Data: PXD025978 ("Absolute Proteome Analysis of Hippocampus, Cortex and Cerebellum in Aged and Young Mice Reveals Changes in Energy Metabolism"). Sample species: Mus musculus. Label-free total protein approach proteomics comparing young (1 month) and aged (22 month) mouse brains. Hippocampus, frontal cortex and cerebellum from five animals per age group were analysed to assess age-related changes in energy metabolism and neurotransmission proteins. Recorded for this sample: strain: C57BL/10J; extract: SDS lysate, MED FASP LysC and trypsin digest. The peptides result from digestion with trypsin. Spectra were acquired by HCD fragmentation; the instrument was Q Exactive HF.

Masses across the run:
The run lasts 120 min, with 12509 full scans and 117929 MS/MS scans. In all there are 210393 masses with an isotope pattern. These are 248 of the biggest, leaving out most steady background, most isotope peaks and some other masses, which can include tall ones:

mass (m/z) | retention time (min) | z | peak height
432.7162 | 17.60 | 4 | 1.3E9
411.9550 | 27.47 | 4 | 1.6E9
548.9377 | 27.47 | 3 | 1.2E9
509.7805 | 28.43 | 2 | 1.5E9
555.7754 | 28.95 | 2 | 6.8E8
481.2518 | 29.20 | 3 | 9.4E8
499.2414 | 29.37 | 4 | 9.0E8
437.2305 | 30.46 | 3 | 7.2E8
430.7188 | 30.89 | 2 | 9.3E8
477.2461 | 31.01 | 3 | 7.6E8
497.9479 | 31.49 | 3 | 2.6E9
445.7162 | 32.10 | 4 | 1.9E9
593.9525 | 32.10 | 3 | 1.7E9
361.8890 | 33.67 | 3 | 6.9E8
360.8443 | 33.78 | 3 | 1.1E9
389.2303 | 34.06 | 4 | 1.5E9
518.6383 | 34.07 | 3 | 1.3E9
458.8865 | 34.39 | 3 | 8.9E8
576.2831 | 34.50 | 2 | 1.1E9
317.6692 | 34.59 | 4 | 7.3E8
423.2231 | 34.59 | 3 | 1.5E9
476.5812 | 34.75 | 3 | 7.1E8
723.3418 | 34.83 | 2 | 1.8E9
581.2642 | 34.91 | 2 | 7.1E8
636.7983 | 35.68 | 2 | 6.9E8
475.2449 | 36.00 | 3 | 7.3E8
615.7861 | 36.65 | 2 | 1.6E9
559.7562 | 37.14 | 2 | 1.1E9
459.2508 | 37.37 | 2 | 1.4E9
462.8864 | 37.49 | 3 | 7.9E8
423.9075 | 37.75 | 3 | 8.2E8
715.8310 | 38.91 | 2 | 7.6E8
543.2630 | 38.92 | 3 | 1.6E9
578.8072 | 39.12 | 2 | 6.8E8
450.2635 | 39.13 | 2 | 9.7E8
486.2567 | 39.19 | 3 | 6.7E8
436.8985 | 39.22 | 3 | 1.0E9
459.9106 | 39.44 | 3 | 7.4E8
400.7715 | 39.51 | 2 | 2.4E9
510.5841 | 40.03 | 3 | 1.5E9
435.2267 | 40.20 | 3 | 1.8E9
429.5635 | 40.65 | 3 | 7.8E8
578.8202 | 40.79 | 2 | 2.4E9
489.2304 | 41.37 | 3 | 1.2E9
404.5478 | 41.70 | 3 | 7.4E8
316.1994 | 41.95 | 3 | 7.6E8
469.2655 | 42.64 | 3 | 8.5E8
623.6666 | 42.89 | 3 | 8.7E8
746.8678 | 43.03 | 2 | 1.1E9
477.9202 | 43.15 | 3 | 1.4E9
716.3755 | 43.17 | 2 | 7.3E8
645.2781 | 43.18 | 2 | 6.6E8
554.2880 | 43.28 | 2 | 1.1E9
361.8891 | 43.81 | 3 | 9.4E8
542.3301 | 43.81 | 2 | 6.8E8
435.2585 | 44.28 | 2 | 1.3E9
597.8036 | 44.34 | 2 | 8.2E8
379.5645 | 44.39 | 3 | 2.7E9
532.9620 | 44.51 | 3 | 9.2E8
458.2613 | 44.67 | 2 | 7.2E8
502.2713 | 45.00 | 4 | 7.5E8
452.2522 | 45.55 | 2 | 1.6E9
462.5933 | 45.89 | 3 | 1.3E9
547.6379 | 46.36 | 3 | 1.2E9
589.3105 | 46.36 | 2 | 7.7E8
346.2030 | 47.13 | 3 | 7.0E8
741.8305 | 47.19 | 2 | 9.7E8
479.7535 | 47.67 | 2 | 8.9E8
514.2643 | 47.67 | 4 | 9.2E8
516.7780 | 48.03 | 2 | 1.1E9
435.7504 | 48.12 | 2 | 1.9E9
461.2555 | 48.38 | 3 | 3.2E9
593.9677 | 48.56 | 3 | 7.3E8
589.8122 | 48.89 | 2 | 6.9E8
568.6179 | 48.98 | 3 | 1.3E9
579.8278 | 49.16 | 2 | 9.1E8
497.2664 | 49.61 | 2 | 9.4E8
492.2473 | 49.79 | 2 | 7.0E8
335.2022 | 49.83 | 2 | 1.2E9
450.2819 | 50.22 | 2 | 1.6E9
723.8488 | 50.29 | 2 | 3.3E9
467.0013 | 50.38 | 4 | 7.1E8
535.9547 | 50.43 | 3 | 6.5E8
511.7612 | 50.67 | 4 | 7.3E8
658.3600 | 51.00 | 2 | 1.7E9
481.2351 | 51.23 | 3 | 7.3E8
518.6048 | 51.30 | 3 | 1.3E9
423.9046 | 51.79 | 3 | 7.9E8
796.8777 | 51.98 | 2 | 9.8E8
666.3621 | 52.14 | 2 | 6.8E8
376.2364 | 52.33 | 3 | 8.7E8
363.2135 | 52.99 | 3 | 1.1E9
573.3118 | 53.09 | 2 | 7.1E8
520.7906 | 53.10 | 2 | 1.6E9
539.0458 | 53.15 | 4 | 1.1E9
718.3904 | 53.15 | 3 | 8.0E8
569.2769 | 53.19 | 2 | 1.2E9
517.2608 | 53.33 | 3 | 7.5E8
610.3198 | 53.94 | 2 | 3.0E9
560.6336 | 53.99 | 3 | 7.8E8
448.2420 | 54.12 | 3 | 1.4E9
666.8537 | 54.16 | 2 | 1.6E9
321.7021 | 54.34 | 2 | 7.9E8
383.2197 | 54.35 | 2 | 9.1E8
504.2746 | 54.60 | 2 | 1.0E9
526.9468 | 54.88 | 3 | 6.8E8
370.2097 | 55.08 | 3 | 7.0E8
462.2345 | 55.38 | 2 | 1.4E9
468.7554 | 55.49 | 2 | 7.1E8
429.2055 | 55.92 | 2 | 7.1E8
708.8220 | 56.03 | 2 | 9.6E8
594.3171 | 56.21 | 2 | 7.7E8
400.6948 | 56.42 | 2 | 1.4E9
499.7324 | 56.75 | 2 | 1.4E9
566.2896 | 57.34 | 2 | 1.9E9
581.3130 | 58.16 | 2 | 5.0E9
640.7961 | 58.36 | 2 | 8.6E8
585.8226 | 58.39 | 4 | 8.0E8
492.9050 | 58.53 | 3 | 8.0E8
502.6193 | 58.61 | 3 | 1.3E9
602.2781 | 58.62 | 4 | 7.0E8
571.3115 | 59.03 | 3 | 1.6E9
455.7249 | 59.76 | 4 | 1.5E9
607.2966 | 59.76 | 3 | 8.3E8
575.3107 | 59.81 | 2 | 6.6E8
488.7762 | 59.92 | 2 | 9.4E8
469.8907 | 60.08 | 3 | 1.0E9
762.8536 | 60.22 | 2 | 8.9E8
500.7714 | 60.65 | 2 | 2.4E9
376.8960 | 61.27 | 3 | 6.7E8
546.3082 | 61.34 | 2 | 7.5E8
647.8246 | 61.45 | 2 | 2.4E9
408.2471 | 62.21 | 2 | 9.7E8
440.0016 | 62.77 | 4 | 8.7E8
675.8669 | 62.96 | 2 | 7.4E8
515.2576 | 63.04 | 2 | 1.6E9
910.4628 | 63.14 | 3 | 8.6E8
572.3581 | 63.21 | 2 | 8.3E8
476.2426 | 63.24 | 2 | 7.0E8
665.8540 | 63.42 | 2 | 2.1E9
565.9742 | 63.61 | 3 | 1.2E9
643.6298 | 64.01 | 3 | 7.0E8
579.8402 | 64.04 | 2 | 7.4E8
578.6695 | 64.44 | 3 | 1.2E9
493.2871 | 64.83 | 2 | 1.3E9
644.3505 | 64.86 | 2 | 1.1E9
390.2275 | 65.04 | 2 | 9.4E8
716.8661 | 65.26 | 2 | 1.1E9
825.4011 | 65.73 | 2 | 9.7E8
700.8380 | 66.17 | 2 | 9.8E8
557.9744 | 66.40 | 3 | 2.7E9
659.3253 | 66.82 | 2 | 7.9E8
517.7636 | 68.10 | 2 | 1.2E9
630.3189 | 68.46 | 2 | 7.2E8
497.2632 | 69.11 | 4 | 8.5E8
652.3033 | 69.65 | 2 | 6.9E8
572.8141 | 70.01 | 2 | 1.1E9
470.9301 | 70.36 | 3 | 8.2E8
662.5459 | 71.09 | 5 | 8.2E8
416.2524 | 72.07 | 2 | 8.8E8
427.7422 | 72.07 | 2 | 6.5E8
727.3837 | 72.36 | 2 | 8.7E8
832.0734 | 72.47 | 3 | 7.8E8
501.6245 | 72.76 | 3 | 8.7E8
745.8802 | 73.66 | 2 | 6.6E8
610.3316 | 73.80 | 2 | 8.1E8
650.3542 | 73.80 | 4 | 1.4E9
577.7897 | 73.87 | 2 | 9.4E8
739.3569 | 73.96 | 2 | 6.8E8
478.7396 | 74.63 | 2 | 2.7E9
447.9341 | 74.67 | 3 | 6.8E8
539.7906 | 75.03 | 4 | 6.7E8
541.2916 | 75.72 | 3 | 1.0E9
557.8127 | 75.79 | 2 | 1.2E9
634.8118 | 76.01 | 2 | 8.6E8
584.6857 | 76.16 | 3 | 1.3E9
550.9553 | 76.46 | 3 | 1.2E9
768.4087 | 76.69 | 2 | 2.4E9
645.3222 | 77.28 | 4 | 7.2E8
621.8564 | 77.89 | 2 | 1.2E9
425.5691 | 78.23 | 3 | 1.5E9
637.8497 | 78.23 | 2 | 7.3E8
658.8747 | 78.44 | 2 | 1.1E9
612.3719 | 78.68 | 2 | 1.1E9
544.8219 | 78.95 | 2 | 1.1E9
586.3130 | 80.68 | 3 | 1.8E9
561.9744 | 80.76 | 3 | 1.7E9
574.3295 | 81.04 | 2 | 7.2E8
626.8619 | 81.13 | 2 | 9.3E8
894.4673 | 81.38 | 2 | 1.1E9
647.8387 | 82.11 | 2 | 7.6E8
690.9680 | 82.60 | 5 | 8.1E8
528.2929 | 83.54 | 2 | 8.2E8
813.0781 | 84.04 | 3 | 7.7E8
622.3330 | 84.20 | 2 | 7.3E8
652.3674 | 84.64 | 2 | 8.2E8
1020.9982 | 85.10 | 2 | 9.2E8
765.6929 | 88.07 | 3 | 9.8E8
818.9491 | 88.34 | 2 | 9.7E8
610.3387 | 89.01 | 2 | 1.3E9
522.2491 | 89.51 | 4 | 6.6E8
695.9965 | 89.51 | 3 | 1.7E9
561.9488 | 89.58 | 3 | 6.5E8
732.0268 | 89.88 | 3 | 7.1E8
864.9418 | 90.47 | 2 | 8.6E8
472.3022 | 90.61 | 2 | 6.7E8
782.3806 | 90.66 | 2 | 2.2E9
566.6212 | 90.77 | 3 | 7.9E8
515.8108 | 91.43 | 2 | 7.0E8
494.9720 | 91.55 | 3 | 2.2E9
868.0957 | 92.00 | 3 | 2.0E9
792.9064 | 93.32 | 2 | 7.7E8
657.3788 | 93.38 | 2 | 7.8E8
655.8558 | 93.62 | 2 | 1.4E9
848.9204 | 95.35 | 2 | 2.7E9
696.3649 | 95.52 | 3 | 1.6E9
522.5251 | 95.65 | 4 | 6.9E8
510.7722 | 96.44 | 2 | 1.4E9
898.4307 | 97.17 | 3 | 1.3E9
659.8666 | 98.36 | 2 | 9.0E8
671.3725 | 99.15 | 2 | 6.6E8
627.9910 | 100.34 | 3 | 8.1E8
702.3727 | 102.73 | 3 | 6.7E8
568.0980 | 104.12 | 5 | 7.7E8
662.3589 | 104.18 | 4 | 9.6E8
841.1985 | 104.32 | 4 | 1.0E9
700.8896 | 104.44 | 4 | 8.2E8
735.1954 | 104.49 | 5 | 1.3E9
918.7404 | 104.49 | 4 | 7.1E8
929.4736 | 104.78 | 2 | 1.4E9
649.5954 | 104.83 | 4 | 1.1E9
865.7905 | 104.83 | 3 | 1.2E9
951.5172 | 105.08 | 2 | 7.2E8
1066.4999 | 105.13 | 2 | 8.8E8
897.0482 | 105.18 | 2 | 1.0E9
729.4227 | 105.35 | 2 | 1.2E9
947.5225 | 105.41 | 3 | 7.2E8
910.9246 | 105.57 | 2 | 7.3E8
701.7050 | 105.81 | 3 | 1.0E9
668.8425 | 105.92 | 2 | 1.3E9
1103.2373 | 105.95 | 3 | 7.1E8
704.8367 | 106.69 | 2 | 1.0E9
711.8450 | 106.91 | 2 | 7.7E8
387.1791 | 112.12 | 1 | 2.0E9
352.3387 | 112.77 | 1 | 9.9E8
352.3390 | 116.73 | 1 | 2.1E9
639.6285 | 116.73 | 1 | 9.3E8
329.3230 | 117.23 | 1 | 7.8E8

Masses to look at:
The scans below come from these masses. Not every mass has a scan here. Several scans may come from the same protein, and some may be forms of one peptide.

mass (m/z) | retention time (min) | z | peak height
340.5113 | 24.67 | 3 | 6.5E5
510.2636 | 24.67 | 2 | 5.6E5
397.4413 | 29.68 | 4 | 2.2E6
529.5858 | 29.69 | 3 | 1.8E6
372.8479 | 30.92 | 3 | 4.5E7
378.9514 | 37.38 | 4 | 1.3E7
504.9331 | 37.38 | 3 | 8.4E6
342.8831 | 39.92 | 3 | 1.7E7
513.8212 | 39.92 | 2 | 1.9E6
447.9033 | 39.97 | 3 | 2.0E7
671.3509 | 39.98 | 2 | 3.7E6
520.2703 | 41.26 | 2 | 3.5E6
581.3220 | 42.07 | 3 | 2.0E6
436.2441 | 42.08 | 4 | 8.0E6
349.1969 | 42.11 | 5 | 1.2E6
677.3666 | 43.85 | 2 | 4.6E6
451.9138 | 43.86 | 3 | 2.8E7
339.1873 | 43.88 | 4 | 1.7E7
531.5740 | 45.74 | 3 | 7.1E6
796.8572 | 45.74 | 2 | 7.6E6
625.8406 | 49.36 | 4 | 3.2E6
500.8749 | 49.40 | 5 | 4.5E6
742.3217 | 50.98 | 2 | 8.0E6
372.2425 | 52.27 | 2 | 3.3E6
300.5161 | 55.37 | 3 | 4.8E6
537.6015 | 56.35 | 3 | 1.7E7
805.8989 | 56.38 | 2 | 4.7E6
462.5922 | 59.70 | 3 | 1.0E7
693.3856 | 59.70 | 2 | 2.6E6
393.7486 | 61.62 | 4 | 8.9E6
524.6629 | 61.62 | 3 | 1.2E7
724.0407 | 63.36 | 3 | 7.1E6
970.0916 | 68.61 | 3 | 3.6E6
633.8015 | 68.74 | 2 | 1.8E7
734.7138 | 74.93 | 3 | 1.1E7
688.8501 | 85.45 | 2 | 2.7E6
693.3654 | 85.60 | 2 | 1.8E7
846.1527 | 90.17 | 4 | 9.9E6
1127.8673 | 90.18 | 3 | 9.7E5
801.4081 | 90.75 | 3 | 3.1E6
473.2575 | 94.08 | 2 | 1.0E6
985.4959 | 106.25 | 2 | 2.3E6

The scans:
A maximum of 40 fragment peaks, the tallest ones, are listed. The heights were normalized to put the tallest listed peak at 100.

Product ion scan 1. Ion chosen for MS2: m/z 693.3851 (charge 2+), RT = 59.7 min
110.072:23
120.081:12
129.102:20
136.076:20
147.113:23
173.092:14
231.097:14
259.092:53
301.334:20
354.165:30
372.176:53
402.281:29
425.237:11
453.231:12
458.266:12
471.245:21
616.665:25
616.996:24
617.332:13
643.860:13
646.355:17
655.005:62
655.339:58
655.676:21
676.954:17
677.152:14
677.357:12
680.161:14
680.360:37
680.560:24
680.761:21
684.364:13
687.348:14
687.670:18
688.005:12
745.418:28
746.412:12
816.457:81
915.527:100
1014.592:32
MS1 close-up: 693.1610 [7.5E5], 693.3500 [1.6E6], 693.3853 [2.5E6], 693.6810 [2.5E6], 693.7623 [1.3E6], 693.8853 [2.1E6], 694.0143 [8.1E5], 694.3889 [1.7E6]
Match: EELVVAVEDVRK
Posterior probability: 99%
Source protein: Catenin alpha-1 (Ctnna1, P26231)
Explained peaks: 129.102 is y1-H2O+, 147.113 is y1+, 231.097 is a2+, 259.092 is b2+, 354.165 is b3-H2O+, 372.176 is b3+, 402.281 is y3+, 453.231 is b4-H2O+, 458.266 is y8++, 471.245 is b4+, 646.355 is y5+, 745.418 is y6+, 816.457 is y7+, 915.527 is y8+, 1014.592 is y9+

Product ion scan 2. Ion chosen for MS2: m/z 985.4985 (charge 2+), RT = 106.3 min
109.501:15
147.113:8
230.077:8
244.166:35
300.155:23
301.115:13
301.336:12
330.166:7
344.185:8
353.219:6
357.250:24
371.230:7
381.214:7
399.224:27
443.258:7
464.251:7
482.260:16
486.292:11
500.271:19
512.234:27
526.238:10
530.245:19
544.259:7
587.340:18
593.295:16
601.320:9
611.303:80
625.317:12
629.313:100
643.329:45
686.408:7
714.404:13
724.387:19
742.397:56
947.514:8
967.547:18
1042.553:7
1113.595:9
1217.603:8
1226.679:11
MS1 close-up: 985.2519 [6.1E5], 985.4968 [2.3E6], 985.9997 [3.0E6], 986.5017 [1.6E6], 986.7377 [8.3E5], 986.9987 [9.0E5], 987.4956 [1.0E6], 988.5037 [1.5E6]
Match: NN(+0.98)AASEGVLASFFNSLLSK
Posterior probability: 55%
Could also be: N(+0.98)NAASEGVLASFFNSLLSK [25%]
Localization is not certain.
Source protein: Cytoplasmic dynein 1 light intermediate chain 2 (Dync1li2, Q6PDL0), if the peptide is right
Explained peaks for the first candidate: 147.113 is y1+, 230.077 is b2+, 301.115 is b3+, 1042.553 is y9+, 1113.595 is y10+, 1226.679 is y11+

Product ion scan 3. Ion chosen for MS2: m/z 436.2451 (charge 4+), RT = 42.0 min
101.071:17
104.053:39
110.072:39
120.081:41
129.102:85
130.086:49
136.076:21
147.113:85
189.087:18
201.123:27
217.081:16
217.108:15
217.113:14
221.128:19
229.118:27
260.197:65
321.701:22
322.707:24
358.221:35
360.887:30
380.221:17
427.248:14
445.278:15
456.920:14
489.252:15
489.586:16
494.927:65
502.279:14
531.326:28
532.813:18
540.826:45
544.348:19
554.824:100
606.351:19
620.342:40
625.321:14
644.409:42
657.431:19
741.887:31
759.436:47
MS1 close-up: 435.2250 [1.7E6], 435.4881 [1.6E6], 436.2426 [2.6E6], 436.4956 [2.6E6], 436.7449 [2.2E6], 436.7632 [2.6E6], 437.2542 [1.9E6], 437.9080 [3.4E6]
Match: LRTMLVRTHMQDLK
Posterior probability: 90%
Source protein: Septin-4 (Septin4, P28661)
Explained peaks: 101.071 is imm. Q, 104.053 is imm. M, 110.072 is imm. H, 129.102 is y1-H2O+, 130.086 is y1-NH3+, 147.113 is y1+, 201.123 is int(DL-CO), 229.118 is int(DL), 260.197 is y2+, 494.927 is b12+++, 502.279 is b4+, 554.824 is b9++, 620.342 is b10++, 741.887 is b12++

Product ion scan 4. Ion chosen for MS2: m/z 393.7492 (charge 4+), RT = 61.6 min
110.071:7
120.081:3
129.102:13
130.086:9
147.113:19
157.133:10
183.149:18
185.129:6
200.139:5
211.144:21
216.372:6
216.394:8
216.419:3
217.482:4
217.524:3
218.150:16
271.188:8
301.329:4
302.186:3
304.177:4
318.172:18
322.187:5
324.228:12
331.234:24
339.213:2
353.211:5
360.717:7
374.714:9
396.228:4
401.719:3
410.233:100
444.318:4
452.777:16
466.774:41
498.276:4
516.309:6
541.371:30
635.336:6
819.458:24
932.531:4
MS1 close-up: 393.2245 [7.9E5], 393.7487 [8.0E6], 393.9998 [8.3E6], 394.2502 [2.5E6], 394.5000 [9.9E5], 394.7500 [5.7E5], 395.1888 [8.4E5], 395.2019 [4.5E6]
Match: ALHQRVNIVPILAK
Posterior probability: 99%
Source protein: Septin-4 (Septin4, P28661)
Explained peaks: 110.071 is imm. H, 129.102 is y1-H2O+, 130.086 is y1-NH3+, 147.113 is y1+, 157.133 is a2+, 183.149 is int(PI-CO), 185.129 is b2+, 200.139 is y2-H2O+, 211.144 is int(PI), 218.150 is y2+, 271.188 is y5++, 304.177 is b3-H2O+, 322.187 is b3+, 324.228 is int(PIL), 331.234 is y3+, 353.211 is b6++, 401.719 is b7-NH3++, 410.233 is b7++, 444.318 is y4+, 466.774 is b8++, 498.276 is int(QRVN), 516.309 is b9++, 541.371 is y5+, 819.458 is b7+

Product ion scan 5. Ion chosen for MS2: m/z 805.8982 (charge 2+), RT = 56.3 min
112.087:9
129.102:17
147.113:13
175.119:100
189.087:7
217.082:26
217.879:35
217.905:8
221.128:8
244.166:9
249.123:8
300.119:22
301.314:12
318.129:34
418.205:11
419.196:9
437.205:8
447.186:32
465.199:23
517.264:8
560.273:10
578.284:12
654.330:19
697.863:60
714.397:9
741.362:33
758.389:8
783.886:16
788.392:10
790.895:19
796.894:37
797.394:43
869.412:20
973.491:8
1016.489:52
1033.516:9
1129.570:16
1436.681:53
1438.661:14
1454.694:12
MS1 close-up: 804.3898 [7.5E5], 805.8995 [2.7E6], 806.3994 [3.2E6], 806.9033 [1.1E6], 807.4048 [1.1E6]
Match: SETFIFQSPRQDR
Posterior probability: 99%
Source protein: AP complex subunit sigma (Ap3s1, A0A286YDU3)
Explained peaks: 112.087 is imm. R-NH3, 175.119 is y1+, 189.087 is a2+, 217.082 is b2+, 221.128 is int(TF-CO), 249.123 is int(TF), 300.119 is b3-H2O+, 318.129 is b3+, 418.205 is y3+, 437.205 is a4+, 447.186 is b4-H2O+, 465.199 is b4+, 517.264 is y8++, 560.273 is b5-H2O+, 578.284 is b5+, 654.330 is y5-NH3+, 697.863 is y11++, 741.362 is y6-NH3+, 758.389 is y6+, 796.894 is precursor-H2O++, 797.394 is precursor-NH3++, 1016.489 is y8-NH3+, 1033.516 is y8+, 1129.570 is y9-NH3+, 1436.681 is b12+

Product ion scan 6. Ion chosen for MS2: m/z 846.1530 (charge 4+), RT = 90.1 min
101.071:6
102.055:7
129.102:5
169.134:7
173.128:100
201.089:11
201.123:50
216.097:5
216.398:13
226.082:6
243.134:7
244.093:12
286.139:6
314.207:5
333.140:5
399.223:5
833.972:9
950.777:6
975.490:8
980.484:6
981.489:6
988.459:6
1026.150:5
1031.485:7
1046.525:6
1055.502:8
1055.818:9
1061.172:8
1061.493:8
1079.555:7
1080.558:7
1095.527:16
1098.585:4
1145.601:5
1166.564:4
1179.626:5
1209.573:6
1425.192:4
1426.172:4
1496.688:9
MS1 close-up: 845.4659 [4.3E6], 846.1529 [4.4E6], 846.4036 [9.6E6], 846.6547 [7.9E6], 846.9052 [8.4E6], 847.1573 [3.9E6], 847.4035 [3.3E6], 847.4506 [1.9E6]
Match: TVLSNVQEELDRMTRKPDSMVTNSSTENEA
Posterior probability: 60%
Source protein: Cytoplasmic dynein 1 light intermediate chain 2 (Dync1li2, Q6PDL0), if the peptide is right
Explained peaks: 101.071 is imm. Q, 102.055 is imm. E, 173.128 is a2+, 201.089 is y2-H2O+, 201.123 is b2+, 216.097 is int(TN), 226.082 is int(EN-H2O), 243.134 is int(EL), 244.093 is int(EN), 314.207 is b3+, 333.140 is y3+, 1061.172 is y28+++

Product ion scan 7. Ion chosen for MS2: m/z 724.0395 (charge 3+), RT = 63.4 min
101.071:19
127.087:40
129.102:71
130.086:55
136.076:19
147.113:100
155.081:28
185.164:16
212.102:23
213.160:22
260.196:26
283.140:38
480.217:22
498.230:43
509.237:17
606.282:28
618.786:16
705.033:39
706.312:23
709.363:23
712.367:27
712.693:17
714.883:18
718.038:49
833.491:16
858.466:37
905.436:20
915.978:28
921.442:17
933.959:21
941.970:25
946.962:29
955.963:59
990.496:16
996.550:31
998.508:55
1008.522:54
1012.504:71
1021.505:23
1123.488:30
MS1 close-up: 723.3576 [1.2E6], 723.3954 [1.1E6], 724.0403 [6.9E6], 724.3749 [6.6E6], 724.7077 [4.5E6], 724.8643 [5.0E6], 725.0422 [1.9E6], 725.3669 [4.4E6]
Match: GPGQDFRMATLYSRTQTLK
Posterior probability: 99%
Source protein: Prostaglandin-H2 D-isomerase (Ptgds, O09114)
Explained peaks: 101.071 is imm. Q, 127.087 is a2+, 129.102 is y1-H2O+, 130.086 is y1-NH3+, 136.076 is imm. Y, 147.113 is y1+, 155.081 is b2+, 212.102 is b3+, 260.196 is y2+, 283.140 is int(PGQ), 705.033 is y18+++, 718.038 is precursor-H2O+++, 833.491 is y7+, 858.466 is y14++, 905.436 is b16++, 915.978 is y15++, 946.962 is b17-H2O++, 955.963 is b17++, 996.550 is y8+, 1008.522 is y17++, 1012.504 is b18++

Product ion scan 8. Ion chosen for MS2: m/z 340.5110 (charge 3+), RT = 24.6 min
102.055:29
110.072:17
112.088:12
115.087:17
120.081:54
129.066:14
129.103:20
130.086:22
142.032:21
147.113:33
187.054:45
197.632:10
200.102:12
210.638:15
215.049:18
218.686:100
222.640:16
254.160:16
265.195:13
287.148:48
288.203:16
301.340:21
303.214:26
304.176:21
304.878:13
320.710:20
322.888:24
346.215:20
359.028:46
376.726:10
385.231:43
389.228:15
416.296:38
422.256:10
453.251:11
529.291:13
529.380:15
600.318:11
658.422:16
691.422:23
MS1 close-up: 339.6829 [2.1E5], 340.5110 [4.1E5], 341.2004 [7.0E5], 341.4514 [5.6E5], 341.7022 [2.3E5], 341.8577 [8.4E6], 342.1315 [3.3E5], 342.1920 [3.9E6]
Match: ECEEIIRK
Posterior probability: 99%
Source protein: Fibrinogen beta chain (Fgb, Q8K0E8)
Explained peaks: 102.055 is a1+, 112.088 is imm. R-NH3, 129.103 is y1-H2O+, 130.086 is y1-NH3+, 147.113 is y1+, 215.049 is b2-H2O+, 265.195 is y4++, 303.214 is y2+, 320.710 is y5-H2O++, 385.231 is y6-H2O++, 416.296 is y3+, 529.380 is y4+, 658.422 is y5+

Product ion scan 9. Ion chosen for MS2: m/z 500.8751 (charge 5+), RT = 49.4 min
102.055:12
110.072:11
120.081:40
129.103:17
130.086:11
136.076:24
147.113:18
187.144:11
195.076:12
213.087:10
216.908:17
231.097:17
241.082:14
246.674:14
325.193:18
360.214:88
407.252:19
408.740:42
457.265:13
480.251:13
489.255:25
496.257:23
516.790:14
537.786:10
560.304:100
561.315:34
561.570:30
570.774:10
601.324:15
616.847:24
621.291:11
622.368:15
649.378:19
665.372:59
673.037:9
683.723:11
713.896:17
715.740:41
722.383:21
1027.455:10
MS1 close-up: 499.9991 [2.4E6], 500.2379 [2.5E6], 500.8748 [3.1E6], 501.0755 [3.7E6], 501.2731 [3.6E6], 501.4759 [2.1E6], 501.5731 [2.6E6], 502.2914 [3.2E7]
Match: EEPPSLRPAPPPISGGGYRARPAK
Posterior probability: 90%
Source protein: Fibrinogen beta chain (Fgb, Q8K0E8)
Explained peaks: 102.055 is a1+, 129.103 is y1-H2O+, 130.086 is y1-NH3+, 136.076 is imm. Y, 147.113 is y1+, 231.097 is a2+, 241.082 is b2-H2O+, 480.251 is b9-H2O++, 489.255 is b9++, 516.790 is y10++, 537.786 is b10++, 560.304 is y11++, 616.847 is y12++, 622.368 is int(PSLRPA), 665.372 is y13++, 713.896 is y14++, 715.740 is y21+++

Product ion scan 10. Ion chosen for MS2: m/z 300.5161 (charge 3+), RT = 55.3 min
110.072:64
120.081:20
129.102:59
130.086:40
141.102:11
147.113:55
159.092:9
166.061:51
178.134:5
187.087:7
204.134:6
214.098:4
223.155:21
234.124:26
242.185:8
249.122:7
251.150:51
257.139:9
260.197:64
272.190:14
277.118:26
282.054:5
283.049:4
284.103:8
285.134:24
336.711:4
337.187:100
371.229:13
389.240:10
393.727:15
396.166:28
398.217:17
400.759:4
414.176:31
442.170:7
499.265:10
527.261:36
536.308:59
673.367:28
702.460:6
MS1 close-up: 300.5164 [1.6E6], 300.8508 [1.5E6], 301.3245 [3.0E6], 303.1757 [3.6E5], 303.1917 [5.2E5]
Match: IIHFEIK
Posterior probability: 99%
Source protein: Netrin-G1 (Ntng1, Q8R4G0)
Explained peaks: 110.072 is imm. H, 120.081 is imm. F, 129.102 is y1-H2O+, 130.086 is y1-NH3+, 147.113 is y1+, 223.155 is int(IH-CO), 242.185 is y2-H2O+, 249.122 is int(FE-CO), 251.150 is int(IH), 257.139 is int(HF-CO), 260.197 is y2+, 277.118 is int(FE), 285.134 is int(HF), 337.187 is y5++, 371.229 is y3-H2O+, 389.240 is y3+, 393.727 is y6++, 396.166 is int(HFE-H2O), 398.217 is int(IHF), 414.176 is int(HFE), 527.261 is int(IHFE), 536.308 is y4+, 673.367 is y5+

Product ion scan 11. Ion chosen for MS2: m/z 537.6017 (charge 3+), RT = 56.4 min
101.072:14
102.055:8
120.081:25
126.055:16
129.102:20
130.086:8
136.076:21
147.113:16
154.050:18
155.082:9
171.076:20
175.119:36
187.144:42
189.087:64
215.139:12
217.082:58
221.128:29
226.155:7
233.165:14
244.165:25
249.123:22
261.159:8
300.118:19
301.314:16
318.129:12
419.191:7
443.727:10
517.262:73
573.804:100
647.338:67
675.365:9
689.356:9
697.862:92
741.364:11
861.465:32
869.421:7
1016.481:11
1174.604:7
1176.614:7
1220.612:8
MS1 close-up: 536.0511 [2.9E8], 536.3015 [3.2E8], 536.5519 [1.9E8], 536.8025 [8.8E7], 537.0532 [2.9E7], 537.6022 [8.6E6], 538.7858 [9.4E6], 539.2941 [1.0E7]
Same neutral mass as scan 5, in a different charge state and at about the same time. The peaks in common include that scan's b2+, b3+, y1+, y8++ and y11++.
Match: SETFIFQSPRQDR
Posterior probability: 99%
Source protein: AP complex subunit sigma (Ap3s1, A0A286YDU3)
Explained peaks: 101.072 is imm. Q, 102.055 is imm. E, 120.081 is imm. F, 175.119 is y1+, 189.087 is a2+, 217.082 is b2+, 221.128 is int(TF-CO), 233.165 is int(FI-CO), 249.123 is int(TF), 261.159 is int(FI), 300.118 is b3-H2O+, 318.129 is b3+, 443.727 is y7++, 517.262 is y8++, 573.804 is y9++, 647.338 is y10++, 697.862 is y11++, 741.364 is y6-NH3+, 869.421 is y7-NH3+, 1016.481 is y8-NH3+

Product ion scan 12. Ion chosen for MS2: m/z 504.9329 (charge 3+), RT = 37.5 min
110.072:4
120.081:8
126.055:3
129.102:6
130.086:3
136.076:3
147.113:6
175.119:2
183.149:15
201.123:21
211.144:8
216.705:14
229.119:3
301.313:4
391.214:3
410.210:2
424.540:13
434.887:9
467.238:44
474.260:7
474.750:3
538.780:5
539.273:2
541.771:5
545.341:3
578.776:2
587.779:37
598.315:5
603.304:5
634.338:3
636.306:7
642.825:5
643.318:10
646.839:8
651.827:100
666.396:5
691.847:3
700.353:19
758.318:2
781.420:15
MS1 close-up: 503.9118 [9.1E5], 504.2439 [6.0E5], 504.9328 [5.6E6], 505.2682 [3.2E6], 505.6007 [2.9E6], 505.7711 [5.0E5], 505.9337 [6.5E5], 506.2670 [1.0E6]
Match: IPPEEMRDLERK
Posterior probability: 99%
Source protein: Cytoplasmic dynein 1 light intermediate chain 2 (Dync1li2, Q6PDL0)
Explained peaks: 129.102 is y1-H2O+, 130.086 is y1-NH3+, 147.113 is y1+, 183.149 is a2+, 201.123 is int(DL-CO), 211.144 is b2+, 229.119 is int(DL), 434.887 is y10+++, 467.238 is y11+++, 474.260 is y7++, 538.780 is y8++, 545.341 is y4+, 603.304 is y9++, 642.825 is y10-H2O++, 643.318 is y10-NH3++, 651.827 is y10++, 691.847 is y11-NH3++, 700.353 is y11++, 758.318 is int(PEEMRD)

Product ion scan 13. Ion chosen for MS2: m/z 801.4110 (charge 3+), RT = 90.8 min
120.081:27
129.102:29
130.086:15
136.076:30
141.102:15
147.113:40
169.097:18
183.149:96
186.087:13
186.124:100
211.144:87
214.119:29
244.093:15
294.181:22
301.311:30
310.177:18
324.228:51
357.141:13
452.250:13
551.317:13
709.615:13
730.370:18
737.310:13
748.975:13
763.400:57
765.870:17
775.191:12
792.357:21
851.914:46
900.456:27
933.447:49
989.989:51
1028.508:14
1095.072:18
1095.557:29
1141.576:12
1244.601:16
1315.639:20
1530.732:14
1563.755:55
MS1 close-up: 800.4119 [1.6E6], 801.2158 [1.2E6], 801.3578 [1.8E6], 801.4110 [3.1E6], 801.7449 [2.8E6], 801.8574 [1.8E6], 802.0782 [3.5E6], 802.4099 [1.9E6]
Match: NVPILYTASQACLQHPDVAAYK
Posterior probability: 99%
Source protein: Catenin alpha-1 (Ctnna1, P26231)
Explained peaks: 129.102 is y1-H2O+, 130.086 is y1-NH3+, 136.076 is imm. Y, 147.113 is y1+, 183.149 is int(PI-CO), 186.124 is a2+, 211.144 is int(PI), 214.119 is b2+, 310.177 is y2+, 324.228 is int(PIL), 452.250 is y4+, 551.317 is y5+, 730.370 is y20+++, 763.400 is y7+, 765.870 is y14++, 851.914 is y16++, 900.456 is y8+, 933.447 is y17++, 989.989 is y18++, 1028.508 is y9+, 1141.576 is b11-NH3+, 1244.601 is y11+, 1315.639 is y12+, 1530.732 is y14+

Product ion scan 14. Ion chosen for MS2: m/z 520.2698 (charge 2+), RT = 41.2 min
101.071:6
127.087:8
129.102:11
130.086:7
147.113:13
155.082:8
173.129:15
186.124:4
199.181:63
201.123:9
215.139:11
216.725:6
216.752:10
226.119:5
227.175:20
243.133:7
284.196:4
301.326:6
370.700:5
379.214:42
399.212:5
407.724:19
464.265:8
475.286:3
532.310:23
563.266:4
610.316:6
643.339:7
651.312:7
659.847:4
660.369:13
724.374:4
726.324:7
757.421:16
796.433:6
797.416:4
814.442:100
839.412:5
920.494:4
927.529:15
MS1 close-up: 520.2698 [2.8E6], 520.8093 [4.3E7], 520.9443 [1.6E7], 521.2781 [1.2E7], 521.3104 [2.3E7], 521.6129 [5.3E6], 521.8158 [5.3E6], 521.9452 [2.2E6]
Match: SLIYTEEGK
Posterior probability: 90%
Source protein: Netrin-G1 (Ntng1, Q8R4G0)
Explained peaks: 129.102 is y1-H2O+, 130.086 is y1-NH3+, 147.113 is y1+, 173.129 is a2+, 186.124 is y2-H2O+, 201.123 is b2+, 563.266 is y5+, 726.324 is y6+, 839.412 is y7+
Likely interfering peptide: ILGPQGNTIK (2+), giving 227.175 is b2+, 284.196 is b3+, 475.286 is y4+, 532.310 is y5+, 660.369 is y6+, 757.421 is y7+, 814.442 is y8+, 927.529 is y9+

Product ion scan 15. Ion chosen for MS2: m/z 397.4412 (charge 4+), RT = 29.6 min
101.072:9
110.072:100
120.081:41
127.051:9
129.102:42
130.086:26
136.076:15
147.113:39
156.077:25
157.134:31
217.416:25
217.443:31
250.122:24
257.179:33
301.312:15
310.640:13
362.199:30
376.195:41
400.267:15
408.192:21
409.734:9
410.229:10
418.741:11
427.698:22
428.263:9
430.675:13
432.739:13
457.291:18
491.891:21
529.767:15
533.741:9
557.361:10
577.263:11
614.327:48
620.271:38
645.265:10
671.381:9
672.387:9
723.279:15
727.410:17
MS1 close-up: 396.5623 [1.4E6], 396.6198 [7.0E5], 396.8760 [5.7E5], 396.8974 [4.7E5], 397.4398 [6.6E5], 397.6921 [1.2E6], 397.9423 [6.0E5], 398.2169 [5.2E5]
Match: LGRTIADHCPDSACK
Posterior probability: 99%
Source protein: Catenin alpha-1 (Ctnna1, P26231)
Explained peaks: 110.072 is imm. H, 129.102 is y1-H2O+, 130.086 is y1-NH3+, 147.113 is y1+, 250.122 is y2+, 310.640 is y6++, 400.267 is a4+, 408.192 is y4+, 428.263 is b4+, 430.675 is y8++, 432.739 is b8++, 491.891 is y14+++, 620.271 is y6+, 723.279 is y7+, 727.410 is b7+

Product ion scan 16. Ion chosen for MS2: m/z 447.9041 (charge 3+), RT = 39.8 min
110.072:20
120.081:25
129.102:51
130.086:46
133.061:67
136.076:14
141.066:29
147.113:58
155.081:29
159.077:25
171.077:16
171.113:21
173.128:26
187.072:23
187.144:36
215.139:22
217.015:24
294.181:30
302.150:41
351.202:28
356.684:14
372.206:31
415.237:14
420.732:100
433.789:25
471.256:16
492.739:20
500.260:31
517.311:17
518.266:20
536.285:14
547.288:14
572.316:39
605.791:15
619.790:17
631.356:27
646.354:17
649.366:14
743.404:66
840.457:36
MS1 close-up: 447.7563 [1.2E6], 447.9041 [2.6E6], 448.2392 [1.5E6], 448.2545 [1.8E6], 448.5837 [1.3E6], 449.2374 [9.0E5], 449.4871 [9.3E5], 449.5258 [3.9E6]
Match: ADTLTPPEVDRK
Posterior probability: 99%
Source protein: Septin-4 (Septin4, P28661)
Explained peaks: 129.102 is y1-H2O+, 130.086 is y1-NH3+, 147.113 is y1+, 159.077 is a2+, 187.072 is b2+, 372.206 is y6++, 420.732 is y7++, 471.256 is y8++, 517.311 is y4+, 646.354 is y5+, 743.404 is y6+, 840.457 is y7+

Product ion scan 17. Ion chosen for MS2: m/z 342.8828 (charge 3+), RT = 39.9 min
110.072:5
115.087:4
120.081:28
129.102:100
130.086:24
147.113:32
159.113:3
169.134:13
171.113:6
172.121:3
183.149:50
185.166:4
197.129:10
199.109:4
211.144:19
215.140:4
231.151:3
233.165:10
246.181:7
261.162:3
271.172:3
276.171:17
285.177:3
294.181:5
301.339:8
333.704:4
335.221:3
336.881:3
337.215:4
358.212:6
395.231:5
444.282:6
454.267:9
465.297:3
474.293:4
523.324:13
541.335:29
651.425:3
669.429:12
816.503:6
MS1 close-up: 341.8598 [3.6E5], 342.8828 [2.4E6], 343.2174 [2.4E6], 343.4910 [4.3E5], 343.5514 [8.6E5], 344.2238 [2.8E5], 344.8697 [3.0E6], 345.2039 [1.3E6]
Match: PIFKPTPVK
Posterior probability: 99%
Source protein: Large neutral amino acids transporter small subunit 2 (Slc7a8, Q9QXW9)
Explained peaks: 120.081 is imm. F, 129.102 is y1-H2O+, 130.086 is y1-NH3+, 147.113 is y1+, 169.134 is int(PV-CO), 171.113 is int(PT-CO), 172.121 is y3++, 183.149 is a2+, 197.129 is int(PV), 199.109 is int(PT), 211.144 is b2+, 233.165 is int(IF-CO), 246.181 is y2+, 261.162 is int(IF), 271.172 is y5++, 276.171 is int(FK), 333.704 is b6-H2O++, 335.221 is y6++, 336.881 is precursor-H2O+++, 358.212 is b3+, 395.231 is int(PTPV), 444.282 is y4+, 465.297 is y8++, 523.324 is y5-H2O+, 541.335 is y5+, 651.425 is y6-H2O+, 669.429 is y6+, 816.503 is y7+

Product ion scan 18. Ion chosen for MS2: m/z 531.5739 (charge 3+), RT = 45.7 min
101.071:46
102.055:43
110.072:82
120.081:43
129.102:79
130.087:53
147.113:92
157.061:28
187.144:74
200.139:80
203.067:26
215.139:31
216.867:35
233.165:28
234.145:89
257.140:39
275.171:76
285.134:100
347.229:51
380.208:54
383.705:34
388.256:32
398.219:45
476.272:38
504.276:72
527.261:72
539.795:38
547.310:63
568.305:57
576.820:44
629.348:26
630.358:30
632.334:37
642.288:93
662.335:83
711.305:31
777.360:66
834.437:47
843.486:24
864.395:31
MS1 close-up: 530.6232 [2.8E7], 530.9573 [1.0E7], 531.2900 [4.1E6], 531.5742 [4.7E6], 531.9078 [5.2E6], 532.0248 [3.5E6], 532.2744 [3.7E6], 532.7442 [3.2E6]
Match: HFLEDSSDDAELSK
Posterior probability: 99%
Source protein: Septin-4 (Septin4, P28661)
Explained peaks: 102.055 is imm. E, 110.072 is imm. H, 120.081 is imm. F, 129.102 is y1-H2O+, 130.087 is y1-NH3+, 147.113 is y1+, 203.067 is int(DS), 234.145 is y2+, 257.140 is a2+, 285.134 is b2+, 347.229 is y3+, 380.208 is b3-H2O+, 398.219 is b3+, 476.272 is y4+, 527.261 is b4+, 547.310 is y5+, 642.288 is b5+, 662.335 is y6+, 711.305 is b6-H2O+, 777.360 is y7+, 864.395 is y8+

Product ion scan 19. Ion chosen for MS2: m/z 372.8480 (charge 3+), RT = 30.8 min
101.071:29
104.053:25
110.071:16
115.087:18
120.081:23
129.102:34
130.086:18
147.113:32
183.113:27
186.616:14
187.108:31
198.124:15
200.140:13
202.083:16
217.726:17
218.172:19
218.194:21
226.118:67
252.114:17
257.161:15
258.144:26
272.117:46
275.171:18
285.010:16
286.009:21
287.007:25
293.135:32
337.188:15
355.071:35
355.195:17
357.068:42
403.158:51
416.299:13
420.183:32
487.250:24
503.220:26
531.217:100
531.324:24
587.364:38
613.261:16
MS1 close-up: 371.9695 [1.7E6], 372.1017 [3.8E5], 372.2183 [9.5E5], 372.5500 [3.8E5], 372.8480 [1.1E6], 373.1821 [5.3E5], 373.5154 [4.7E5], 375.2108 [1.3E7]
Match: NLTDWDPQK
Posterior probability: 99%
Source protein: Tyrosine-protein kinase receptor TYRO3 (Tyro3, P55144)
Explained peaks: 101.071 is imm. Q, 129.102 is y1-H2O+, 130.086 is y1-NH3+, 147.113 is y1+, 186.616 is y3++, 200.140 is a2+, 257.161 is y2-H2O+, 258.144 is y2-NH3+, 275.171 is y2+, 355.195 is y3-NH3+, 487.250 is y4+, 613.261 is b5-NH3+

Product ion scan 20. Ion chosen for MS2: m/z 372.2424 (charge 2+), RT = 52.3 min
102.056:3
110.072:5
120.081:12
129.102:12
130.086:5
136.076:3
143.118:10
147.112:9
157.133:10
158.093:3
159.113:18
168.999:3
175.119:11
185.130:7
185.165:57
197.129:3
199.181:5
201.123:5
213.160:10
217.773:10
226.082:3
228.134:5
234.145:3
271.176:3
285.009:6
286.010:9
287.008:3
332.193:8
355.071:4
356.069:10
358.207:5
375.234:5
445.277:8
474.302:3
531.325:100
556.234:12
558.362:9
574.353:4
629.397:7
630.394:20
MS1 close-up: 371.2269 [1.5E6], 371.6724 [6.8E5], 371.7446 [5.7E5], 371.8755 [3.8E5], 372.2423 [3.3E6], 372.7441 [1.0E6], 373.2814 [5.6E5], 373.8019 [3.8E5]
Match: LVGVSLR
Posterior probability: 95%
Source protein: Tyrosine-protein kinase receptor TYRO3 (Tyro3, P55144)
Explained peaks: 158.093 is y1-NH3+, 175.119 is y1+, 185.165 is a2+, 201.123 is int(SL), 213.160 is b2+, 271.176 is y2-NH3+, 358.207 is y3-NH3+, 375.234 is y3+, 474.302 is y4+, 531.325 is y5+, 630.394 is y6+

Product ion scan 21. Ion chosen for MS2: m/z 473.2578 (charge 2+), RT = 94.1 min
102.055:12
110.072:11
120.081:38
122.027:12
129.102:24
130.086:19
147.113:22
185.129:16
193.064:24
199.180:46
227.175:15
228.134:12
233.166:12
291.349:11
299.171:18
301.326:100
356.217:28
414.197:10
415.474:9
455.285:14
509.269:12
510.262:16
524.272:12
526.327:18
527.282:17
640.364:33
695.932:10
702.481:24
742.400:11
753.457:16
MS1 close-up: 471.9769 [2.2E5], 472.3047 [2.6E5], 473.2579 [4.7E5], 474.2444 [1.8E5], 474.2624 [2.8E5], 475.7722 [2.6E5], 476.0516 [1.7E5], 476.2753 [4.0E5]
Match: LIEVANLAC
Posterior probability: 99%
Source protein: Catenin alpha-1 (Ctnna1, P26231)
Explained peaks: 102.055 is imm. E, 122.027 is y1+, 193.064 is y2+, 199.180 is a2+, 227.175 is b2+, 299.171 is int(ANL), 356.217 is b3+, 414.197 is int(EVAN), 455.285 is b4+, 526.327 is b5+, 640.364 is b6+, 753.457 is b7+

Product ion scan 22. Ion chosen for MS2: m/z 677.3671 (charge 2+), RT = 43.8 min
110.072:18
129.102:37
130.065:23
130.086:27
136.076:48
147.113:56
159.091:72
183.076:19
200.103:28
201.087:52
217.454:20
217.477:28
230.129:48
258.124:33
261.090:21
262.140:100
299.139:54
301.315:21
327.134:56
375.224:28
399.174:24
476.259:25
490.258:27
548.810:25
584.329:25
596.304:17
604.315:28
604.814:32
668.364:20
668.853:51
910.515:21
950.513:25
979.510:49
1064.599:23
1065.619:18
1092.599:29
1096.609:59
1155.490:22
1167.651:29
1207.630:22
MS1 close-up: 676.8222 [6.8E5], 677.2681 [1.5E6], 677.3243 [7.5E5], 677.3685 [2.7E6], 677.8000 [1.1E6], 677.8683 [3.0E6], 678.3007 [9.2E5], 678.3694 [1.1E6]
Match: WASVLREHIDK
Posterior probability: 99%
Source protein: Cytoplasmic dynein 1 light intermediate chain 2 (Dync1li2, Q6PDL0)
Explained peaks: 110.072 is imm. H, 129.102 is y1-H2O+, 130.086 is y1-NH3+, 147.113 is y1+, 159.091 is imm. W, 230.129 is a2+, 258.124 is b2+, 262.140 is y2+, 375.224 is y3+, 490.258 is b8++, 548.810 is y9++, 584.329 is y10++, 604.315 is b10++, 604.814 is b10++ isotope, 668.364 is precursor-H2O++, 668.853 is precursor-NH3++, 910.515 is y7+, 979.510 is b8+, 1064.599 is a9+, 1092.599 is b9+, 1096.609 is y9+, 1167.651 is y10+, 1207.630 is b10+

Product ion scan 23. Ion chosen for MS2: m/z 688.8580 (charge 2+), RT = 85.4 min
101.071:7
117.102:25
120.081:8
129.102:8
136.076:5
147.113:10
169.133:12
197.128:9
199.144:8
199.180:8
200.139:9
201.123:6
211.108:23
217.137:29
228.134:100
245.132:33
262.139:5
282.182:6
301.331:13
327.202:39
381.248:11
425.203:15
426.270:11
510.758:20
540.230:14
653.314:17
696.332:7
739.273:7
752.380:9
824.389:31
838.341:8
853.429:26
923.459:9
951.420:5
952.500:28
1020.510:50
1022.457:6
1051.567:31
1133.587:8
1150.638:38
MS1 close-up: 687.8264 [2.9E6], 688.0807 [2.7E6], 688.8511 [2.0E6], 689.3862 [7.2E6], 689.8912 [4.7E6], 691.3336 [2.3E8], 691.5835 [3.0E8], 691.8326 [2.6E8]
Match: unidentified
Some peaks fit a peptide that may have been co-isolated: VQVVVTVLDYDK (2+), giving 147.113 is y1+, 228.134 is b2+, 262.139 is y2+, 327.202 is b3+, 425.203 is y3+, 426.270 is b4+, 540.230 is y4+, 653.314 is y5+, 752.380 is y6+, 853.429 is y7+, 952.500 is y8+, 1051.567 is y9+, 1150.638 is y10+

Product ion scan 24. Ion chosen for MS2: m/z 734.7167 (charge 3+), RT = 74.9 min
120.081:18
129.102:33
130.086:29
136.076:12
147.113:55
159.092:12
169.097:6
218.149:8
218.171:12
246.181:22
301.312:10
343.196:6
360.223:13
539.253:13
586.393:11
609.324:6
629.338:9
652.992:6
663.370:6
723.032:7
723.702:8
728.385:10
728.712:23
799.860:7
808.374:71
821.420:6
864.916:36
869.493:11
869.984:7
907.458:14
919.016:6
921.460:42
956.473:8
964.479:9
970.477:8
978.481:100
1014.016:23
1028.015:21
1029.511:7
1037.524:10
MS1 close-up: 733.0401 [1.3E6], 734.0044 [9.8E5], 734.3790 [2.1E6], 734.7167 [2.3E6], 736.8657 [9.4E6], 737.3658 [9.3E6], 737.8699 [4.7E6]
Match: unidentified

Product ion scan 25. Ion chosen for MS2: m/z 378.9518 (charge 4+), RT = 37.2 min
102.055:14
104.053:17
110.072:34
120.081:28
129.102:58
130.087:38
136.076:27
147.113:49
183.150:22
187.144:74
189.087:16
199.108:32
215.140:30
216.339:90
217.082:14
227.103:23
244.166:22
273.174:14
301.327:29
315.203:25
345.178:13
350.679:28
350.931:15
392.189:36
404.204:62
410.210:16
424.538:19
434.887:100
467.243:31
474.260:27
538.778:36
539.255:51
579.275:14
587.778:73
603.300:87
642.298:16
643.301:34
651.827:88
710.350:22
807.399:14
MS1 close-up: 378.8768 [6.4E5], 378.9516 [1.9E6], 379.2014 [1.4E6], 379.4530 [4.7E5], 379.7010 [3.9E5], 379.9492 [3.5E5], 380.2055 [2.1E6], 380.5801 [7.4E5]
Same neutral mass as scan 12, at another charge and at about the same time. Recurring here: scan 12's y1+, y7++, y8++, y9++, y10++, y10+++ and y11+++.
Match: IPPEEMRDLERK
Posterior probability: 99%
Source protein: Cytoplasmic dynein 1 light intermediate chain 2 (Dync1li2, Q6PDL0)
Explained peaks: 102.055 is imm. E, 104.053 is imm. M, 129.102 is y1-H2O+, 130.087 is y1-NH3+, 147.113 is y1+, 183.150 is a2+, 273.174 is y4++, 350.679 is y11++++, 350.931 is y11++++ isotope, 434.887 is y10+++, 467.243 is y11+++, 474.260 is y7++, 538.778 is y8++, 603.300 is y9++, 651.827 is y10++

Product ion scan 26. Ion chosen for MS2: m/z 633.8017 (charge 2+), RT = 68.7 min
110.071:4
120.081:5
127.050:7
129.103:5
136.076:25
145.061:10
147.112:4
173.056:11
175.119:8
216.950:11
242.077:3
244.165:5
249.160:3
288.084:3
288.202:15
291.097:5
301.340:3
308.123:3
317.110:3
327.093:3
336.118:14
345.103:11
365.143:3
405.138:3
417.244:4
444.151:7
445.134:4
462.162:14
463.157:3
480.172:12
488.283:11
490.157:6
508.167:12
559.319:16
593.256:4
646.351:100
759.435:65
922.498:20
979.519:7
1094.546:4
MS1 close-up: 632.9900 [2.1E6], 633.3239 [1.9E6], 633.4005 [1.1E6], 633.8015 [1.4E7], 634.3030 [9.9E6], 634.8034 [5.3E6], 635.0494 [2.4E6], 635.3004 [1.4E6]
Match: no peptide assigned

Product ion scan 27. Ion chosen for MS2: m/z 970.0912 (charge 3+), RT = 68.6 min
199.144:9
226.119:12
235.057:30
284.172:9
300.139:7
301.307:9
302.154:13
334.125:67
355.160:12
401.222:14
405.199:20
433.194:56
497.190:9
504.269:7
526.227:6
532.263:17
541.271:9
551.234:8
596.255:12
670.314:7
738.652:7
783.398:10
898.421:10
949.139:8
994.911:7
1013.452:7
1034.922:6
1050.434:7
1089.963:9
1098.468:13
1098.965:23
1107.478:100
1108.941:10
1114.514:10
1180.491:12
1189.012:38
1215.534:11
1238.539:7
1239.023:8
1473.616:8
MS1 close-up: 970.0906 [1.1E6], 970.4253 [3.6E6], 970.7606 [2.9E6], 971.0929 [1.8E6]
Match: MCVVVYPQEGNSGAEETTDDLEEQHK
Posterior probability: 99%
Source protein: Large neutral amino acids transporter small subunit 2 (Slc7a8, Q9QXW9)
Explained peaks: 199.144 is int(VV), 226.119 is int(PQ), 235.057 is b2+, 284.172 is y2+, 302.154 is int(CVV), 334.125 is b3+, 355.160 is int(PQE), 401.222 is int(CVVV), 405.199 is a4+, 433.194 is b4+, 504.269 is a5+, 526.227 is int(PQEGN), 532.263 is b5+, 541.271 is y4+, 670.314 is y5+, 783.398 is y6+, 898.421 is y7+, 994.911 is y18++, 1013.452 is y8+, 1050.434 is y19-NH3++, 1098.468 is y20-H2O++, 1098.965 is y20-NH3++, 1107.478 is y20++, 1114.514 is y9+, 1180.491 is y21-NH3++, 1189.012 is y21++, 1215.534 is y10+, 1238.539 is y22++, 1473.616 is y12+

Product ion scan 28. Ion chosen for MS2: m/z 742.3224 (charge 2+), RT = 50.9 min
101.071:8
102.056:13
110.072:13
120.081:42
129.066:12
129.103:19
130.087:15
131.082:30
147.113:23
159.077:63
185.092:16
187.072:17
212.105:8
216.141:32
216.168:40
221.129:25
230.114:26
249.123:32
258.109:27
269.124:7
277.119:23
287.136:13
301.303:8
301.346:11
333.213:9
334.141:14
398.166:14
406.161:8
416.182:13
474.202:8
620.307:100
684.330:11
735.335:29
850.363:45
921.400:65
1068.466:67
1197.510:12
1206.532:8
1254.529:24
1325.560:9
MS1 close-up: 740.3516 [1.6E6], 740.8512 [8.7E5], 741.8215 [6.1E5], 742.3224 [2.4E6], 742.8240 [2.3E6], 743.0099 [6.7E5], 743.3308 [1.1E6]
Match: SAAGEFADDPCSSVK
Posterior probability: 99%
Source protein: Catenin alpha-1 (Ctnna1, P26231)
Explained peaks: 101.071 is int(AG-CO), 102.056 is imm. E, 120.081 is imm. F, 129.066 is int(AG), 129.103 is y1-H2O+, 130.087 is y1-NH3+, 131.082 is a2+, 147.113 is y1+, 159.077 is b2+, 187.072 is int(GE), 212.105 is b3-H2O+, 230.114 is b3+, 249.123 is int(EF-CO), 258.109 is int(AGE), 269.124 is b4-H2O+, 277.119 is int(EF), 287.136 is b4+, 333.213 is y3+, 334.141 is int(GEF), 398.166 is b5-H2O+, 416.182 is b5+, 474.202 is int(PCSSV), 620.307 is y6+, 735.335 is y7+, 850.363 is y8+, 921.400 is y9+, 1068.466 is y10+, 1197.510 is y11+, 1254.529 is y12+, 1325.560 is y13+

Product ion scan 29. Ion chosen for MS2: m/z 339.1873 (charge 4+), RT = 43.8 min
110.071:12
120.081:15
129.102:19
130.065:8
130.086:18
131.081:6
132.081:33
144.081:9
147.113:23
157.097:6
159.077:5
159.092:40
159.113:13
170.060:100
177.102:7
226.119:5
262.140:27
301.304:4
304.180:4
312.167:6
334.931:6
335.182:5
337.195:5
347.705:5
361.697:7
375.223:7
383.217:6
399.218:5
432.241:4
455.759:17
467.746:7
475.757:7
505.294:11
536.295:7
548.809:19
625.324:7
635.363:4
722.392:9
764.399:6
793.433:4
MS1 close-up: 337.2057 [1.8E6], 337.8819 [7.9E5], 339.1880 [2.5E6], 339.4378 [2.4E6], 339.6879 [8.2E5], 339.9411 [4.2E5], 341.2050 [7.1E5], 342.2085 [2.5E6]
Same neutral mass as scan 22, at another charge and at about the same time. Recurring here: that scan's y1+, y2+, y3+ and y9++.
Match: WASVLREHIDK
Posterior probability: 99%
Source protein: Cytoplasmic dynein 1 light intermediate chain 2 (Dync1li2, Q6PDL0)
Explained peaks: 110.071 is imm. H, 129.102 is y1-H2O+, 130.086 is y1-NH3+, 147.113 is y1+, 159.092 is imm. W, 262.140 is y2+, 334.931 is precursor-NH3++++, 335.182 is precursor-NH3++++ isotope, 337.195 is y8+++, 375.223 is y3+, 399.218 is y6++, 455.759 is y7++, 505.294 is y8++, 536.295 is int(LREH), 548.809 is y9++

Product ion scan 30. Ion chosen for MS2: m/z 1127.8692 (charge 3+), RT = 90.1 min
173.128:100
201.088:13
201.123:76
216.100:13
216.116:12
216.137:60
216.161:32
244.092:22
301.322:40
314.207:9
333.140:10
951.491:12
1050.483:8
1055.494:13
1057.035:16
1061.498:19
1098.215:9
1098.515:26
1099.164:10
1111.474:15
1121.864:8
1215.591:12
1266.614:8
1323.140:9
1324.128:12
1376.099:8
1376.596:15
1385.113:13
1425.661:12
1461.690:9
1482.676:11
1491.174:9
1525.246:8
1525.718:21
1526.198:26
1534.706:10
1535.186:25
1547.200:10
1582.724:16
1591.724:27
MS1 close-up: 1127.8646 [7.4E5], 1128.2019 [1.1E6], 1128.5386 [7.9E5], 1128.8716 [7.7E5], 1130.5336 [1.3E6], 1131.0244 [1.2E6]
Match: TVLSNVQEELDRMTRKPDSMVTNSSTENEA
Posterior probability: 60%
Source protein: Cytoplasmic dynein 1 light intermediate chain 2 (Dync1li2, Q6PDL0), if the peptide is right
Explained peaks: 173.128 is a2+, 201.088 is y2-H2O+, 201.123 is b2+, 244.092 is int(EN), 314.207 is b3+, 333.140 is y3+, 1057.035 is b18++, 1121.864 is precursor-H2O+++, 1215.591 is b21++, 1323.140 is b23++, 1376.099 is y24-NH3++, 1376.596 is y24-NH3++ isotope, 1425.661 is y25-NH3++, 1482.676 is y26-NH3++, 1491.174 is y26++, 1525.246 is b27++, 1525.718 is y27-H2O++, 1526.198 is y27-NH3++, 1534.706 is y27++, 1582.724 is y28-NH3++

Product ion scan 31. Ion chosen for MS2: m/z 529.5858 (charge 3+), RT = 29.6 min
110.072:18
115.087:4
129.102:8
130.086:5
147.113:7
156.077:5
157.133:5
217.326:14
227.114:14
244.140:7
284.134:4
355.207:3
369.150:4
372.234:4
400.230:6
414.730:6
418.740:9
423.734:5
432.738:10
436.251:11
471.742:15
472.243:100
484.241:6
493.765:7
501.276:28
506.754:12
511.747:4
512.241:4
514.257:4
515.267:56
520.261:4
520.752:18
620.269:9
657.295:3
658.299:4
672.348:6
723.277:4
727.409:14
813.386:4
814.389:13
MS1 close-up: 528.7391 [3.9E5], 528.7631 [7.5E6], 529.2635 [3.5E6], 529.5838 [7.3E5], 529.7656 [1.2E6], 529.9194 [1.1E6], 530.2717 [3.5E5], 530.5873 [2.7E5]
The same neutral mass as scan 15, in a different charge state and at about the same time. Shared peaks include that scan's b7+, b8++, y1+, y6+ and y7+.
Match: LGRTIADHCPDSACK
Posterior probability: 90%
Source protein: Catenin alpha-1 (Ctnna1, P26231)
Explained peaks: 110.072 is imm. H, 129.102 is y1-H2O+, 130.086 is y1-NH3+, 147.113 is y1+, 355.207 is b7-H2O++, 423.734 is b8-H2O++, 432.738 is b8++, 484.241 is b9++, 620.269 is y6+, 723.277 is y7+, 727.409 is b7+

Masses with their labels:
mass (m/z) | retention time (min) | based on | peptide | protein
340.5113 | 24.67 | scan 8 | ECEEIIRK | Fgb
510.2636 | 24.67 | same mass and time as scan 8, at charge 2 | ECEEIIRK | Fgb
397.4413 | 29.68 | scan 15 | LGRTIADHCPDSACK | Ctnna1
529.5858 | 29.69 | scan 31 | LGRTIADHCPDSACK | Ctnna1
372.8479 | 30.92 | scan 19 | NLTDWDPQK | Tyro3
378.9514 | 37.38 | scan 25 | IPPEEMRDLERK | Dync1li2
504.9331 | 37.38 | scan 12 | IPPEEMRDLERK | Dync1li2
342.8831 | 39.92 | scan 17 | PIFKPTPVK | Slc7a8
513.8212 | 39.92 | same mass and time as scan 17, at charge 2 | PIFKPTPVK | Slc7a8
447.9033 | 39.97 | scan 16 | ADTLTPPEVDRK | Septin4
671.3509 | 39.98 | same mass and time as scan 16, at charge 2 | ADTLTPPEVDRK | Septin4
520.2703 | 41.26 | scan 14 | SLIYTEEGK | Ntng1
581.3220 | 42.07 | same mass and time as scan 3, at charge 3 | LRTMLVRTHMQDLK | Septin4
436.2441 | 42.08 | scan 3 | LRTMLVRTHMQDLK | Septin4
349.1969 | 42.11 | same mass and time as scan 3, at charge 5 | LRTMLVRTHMQDLK | Septin4
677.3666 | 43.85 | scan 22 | WASVLREHIDK | Dync1li2
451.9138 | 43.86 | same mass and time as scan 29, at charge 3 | WASVLREHIDK | Dync1li2
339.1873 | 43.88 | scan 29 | WASVLREHIDK | Dync1li2
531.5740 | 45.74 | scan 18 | HFLEDSSDDAELSK | Septin4
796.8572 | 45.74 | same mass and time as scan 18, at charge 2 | HFLEDSSDDAELSK | Septin4
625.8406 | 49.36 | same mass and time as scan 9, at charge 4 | EEPPSLRPAPPPISGGGYRARPAK | Fgb
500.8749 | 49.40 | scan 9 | EEPPSLRPAPPPISGGGYRARPAK | Fgb
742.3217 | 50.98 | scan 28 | SAAGEFADDPCSSVK | Ctnna1
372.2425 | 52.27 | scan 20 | LVGVSLR | Tyro3
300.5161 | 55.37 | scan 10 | IIHFEIK | Ntng1
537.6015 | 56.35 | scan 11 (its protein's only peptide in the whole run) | SETFIFQSPRQDR | Ap3s1 (rests on one peptide)
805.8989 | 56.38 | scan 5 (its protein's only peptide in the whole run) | SETFIFQSPRQDR | Ap3s1 (rests on one peptide)
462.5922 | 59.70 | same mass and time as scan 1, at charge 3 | EELVVAVEDVRK | Ctnna1
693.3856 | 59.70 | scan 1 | EELVVAVEDVRK | Ctnna1
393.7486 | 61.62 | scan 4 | ALHQRVNIVPILAK | Septin4
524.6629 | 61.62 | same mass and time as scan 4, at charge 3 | ALHQRVNIVPILAK | Septin4
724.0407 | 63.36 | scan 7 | GPGQDFRMATLYSRTQTLK | Ptgds
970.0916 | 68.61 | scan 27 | MCVVVYPQEGNSGAEETTDDLEEQHK | Slc7a8
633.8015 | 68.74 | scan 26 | not assigned | -
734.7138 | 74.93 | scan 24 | not assigned | -
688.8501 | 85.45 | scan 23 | not assigned | -
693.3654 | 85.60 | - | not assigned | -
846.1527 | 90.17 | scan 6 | TVLSNVQEELDRMTRKPDSMVTNSSTENEA (uncertain) | Dync1li2, if the peptide is right
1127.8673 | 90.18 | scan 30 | TVLSNVQEELDRMTRKPDSMVTNSSTENEA (uncertain) | Dync1li2, if the peptide is right
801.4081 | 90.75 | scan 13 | NVPILYTASQACLQHPDVAAYK | Ctnna1
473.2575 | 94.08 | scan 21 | LIEVANLAC | Ctnna1
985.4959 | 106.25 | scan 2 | NN(+0.98)AASEGVLASFFNSLLSK (uncertain) | Dync1li2, if the peptide is right

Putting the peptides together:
- Scans 1, 13, 15, 21, 28 and 31: 5 peptides of Catenin alpha-1 (Ctnna1, P26231). These scans cover residues 88-99, 106-120, 217-238, 430-438 and 759-773 of its 906 residues.
- Scans 3, 4, 16 and 18: 4 peptides of Septin-4 (Septin4, P28661). These scans cover residues 23-36, 277-302 and 383-396 of its 478 residues.
- Scans 8 and 9: 2 peptides of Fibrinogen beta chain (Fgb, Q8K0E8). These scans cover residues 44-67 and 230-237 of its 481 residues.
- Scans 10 and 14: 2 peptides of Netrin-G1 (Ntng1, Q8R4G0). These scans cover residues 35-43 and 220-226 of its 539 residues.
- Scans 12, 22, 25 and 29: 2 peptides of Cytoplasmic dynein 1 light intermediate chain 2 (Dync1li2, Q6PDL0). These scans cover residues 152-162 and 165-176 of its 492 residues. Scans 2, 6 and 30 may belong here too.
- Scans 17 and 27: 2 peptides of Large neutral amino acids transporter small subunit 2 (Slc7a8, Q9QXW9). These scans cover residues 489-523 of its 531 residues.
- Scans 19 and 20: 2 peptides of Tyrosine-protein kinase receptor TYRO3 (Tyro3, P55144). These scans cover residues 370-378 and 573-579 of its 880 residues.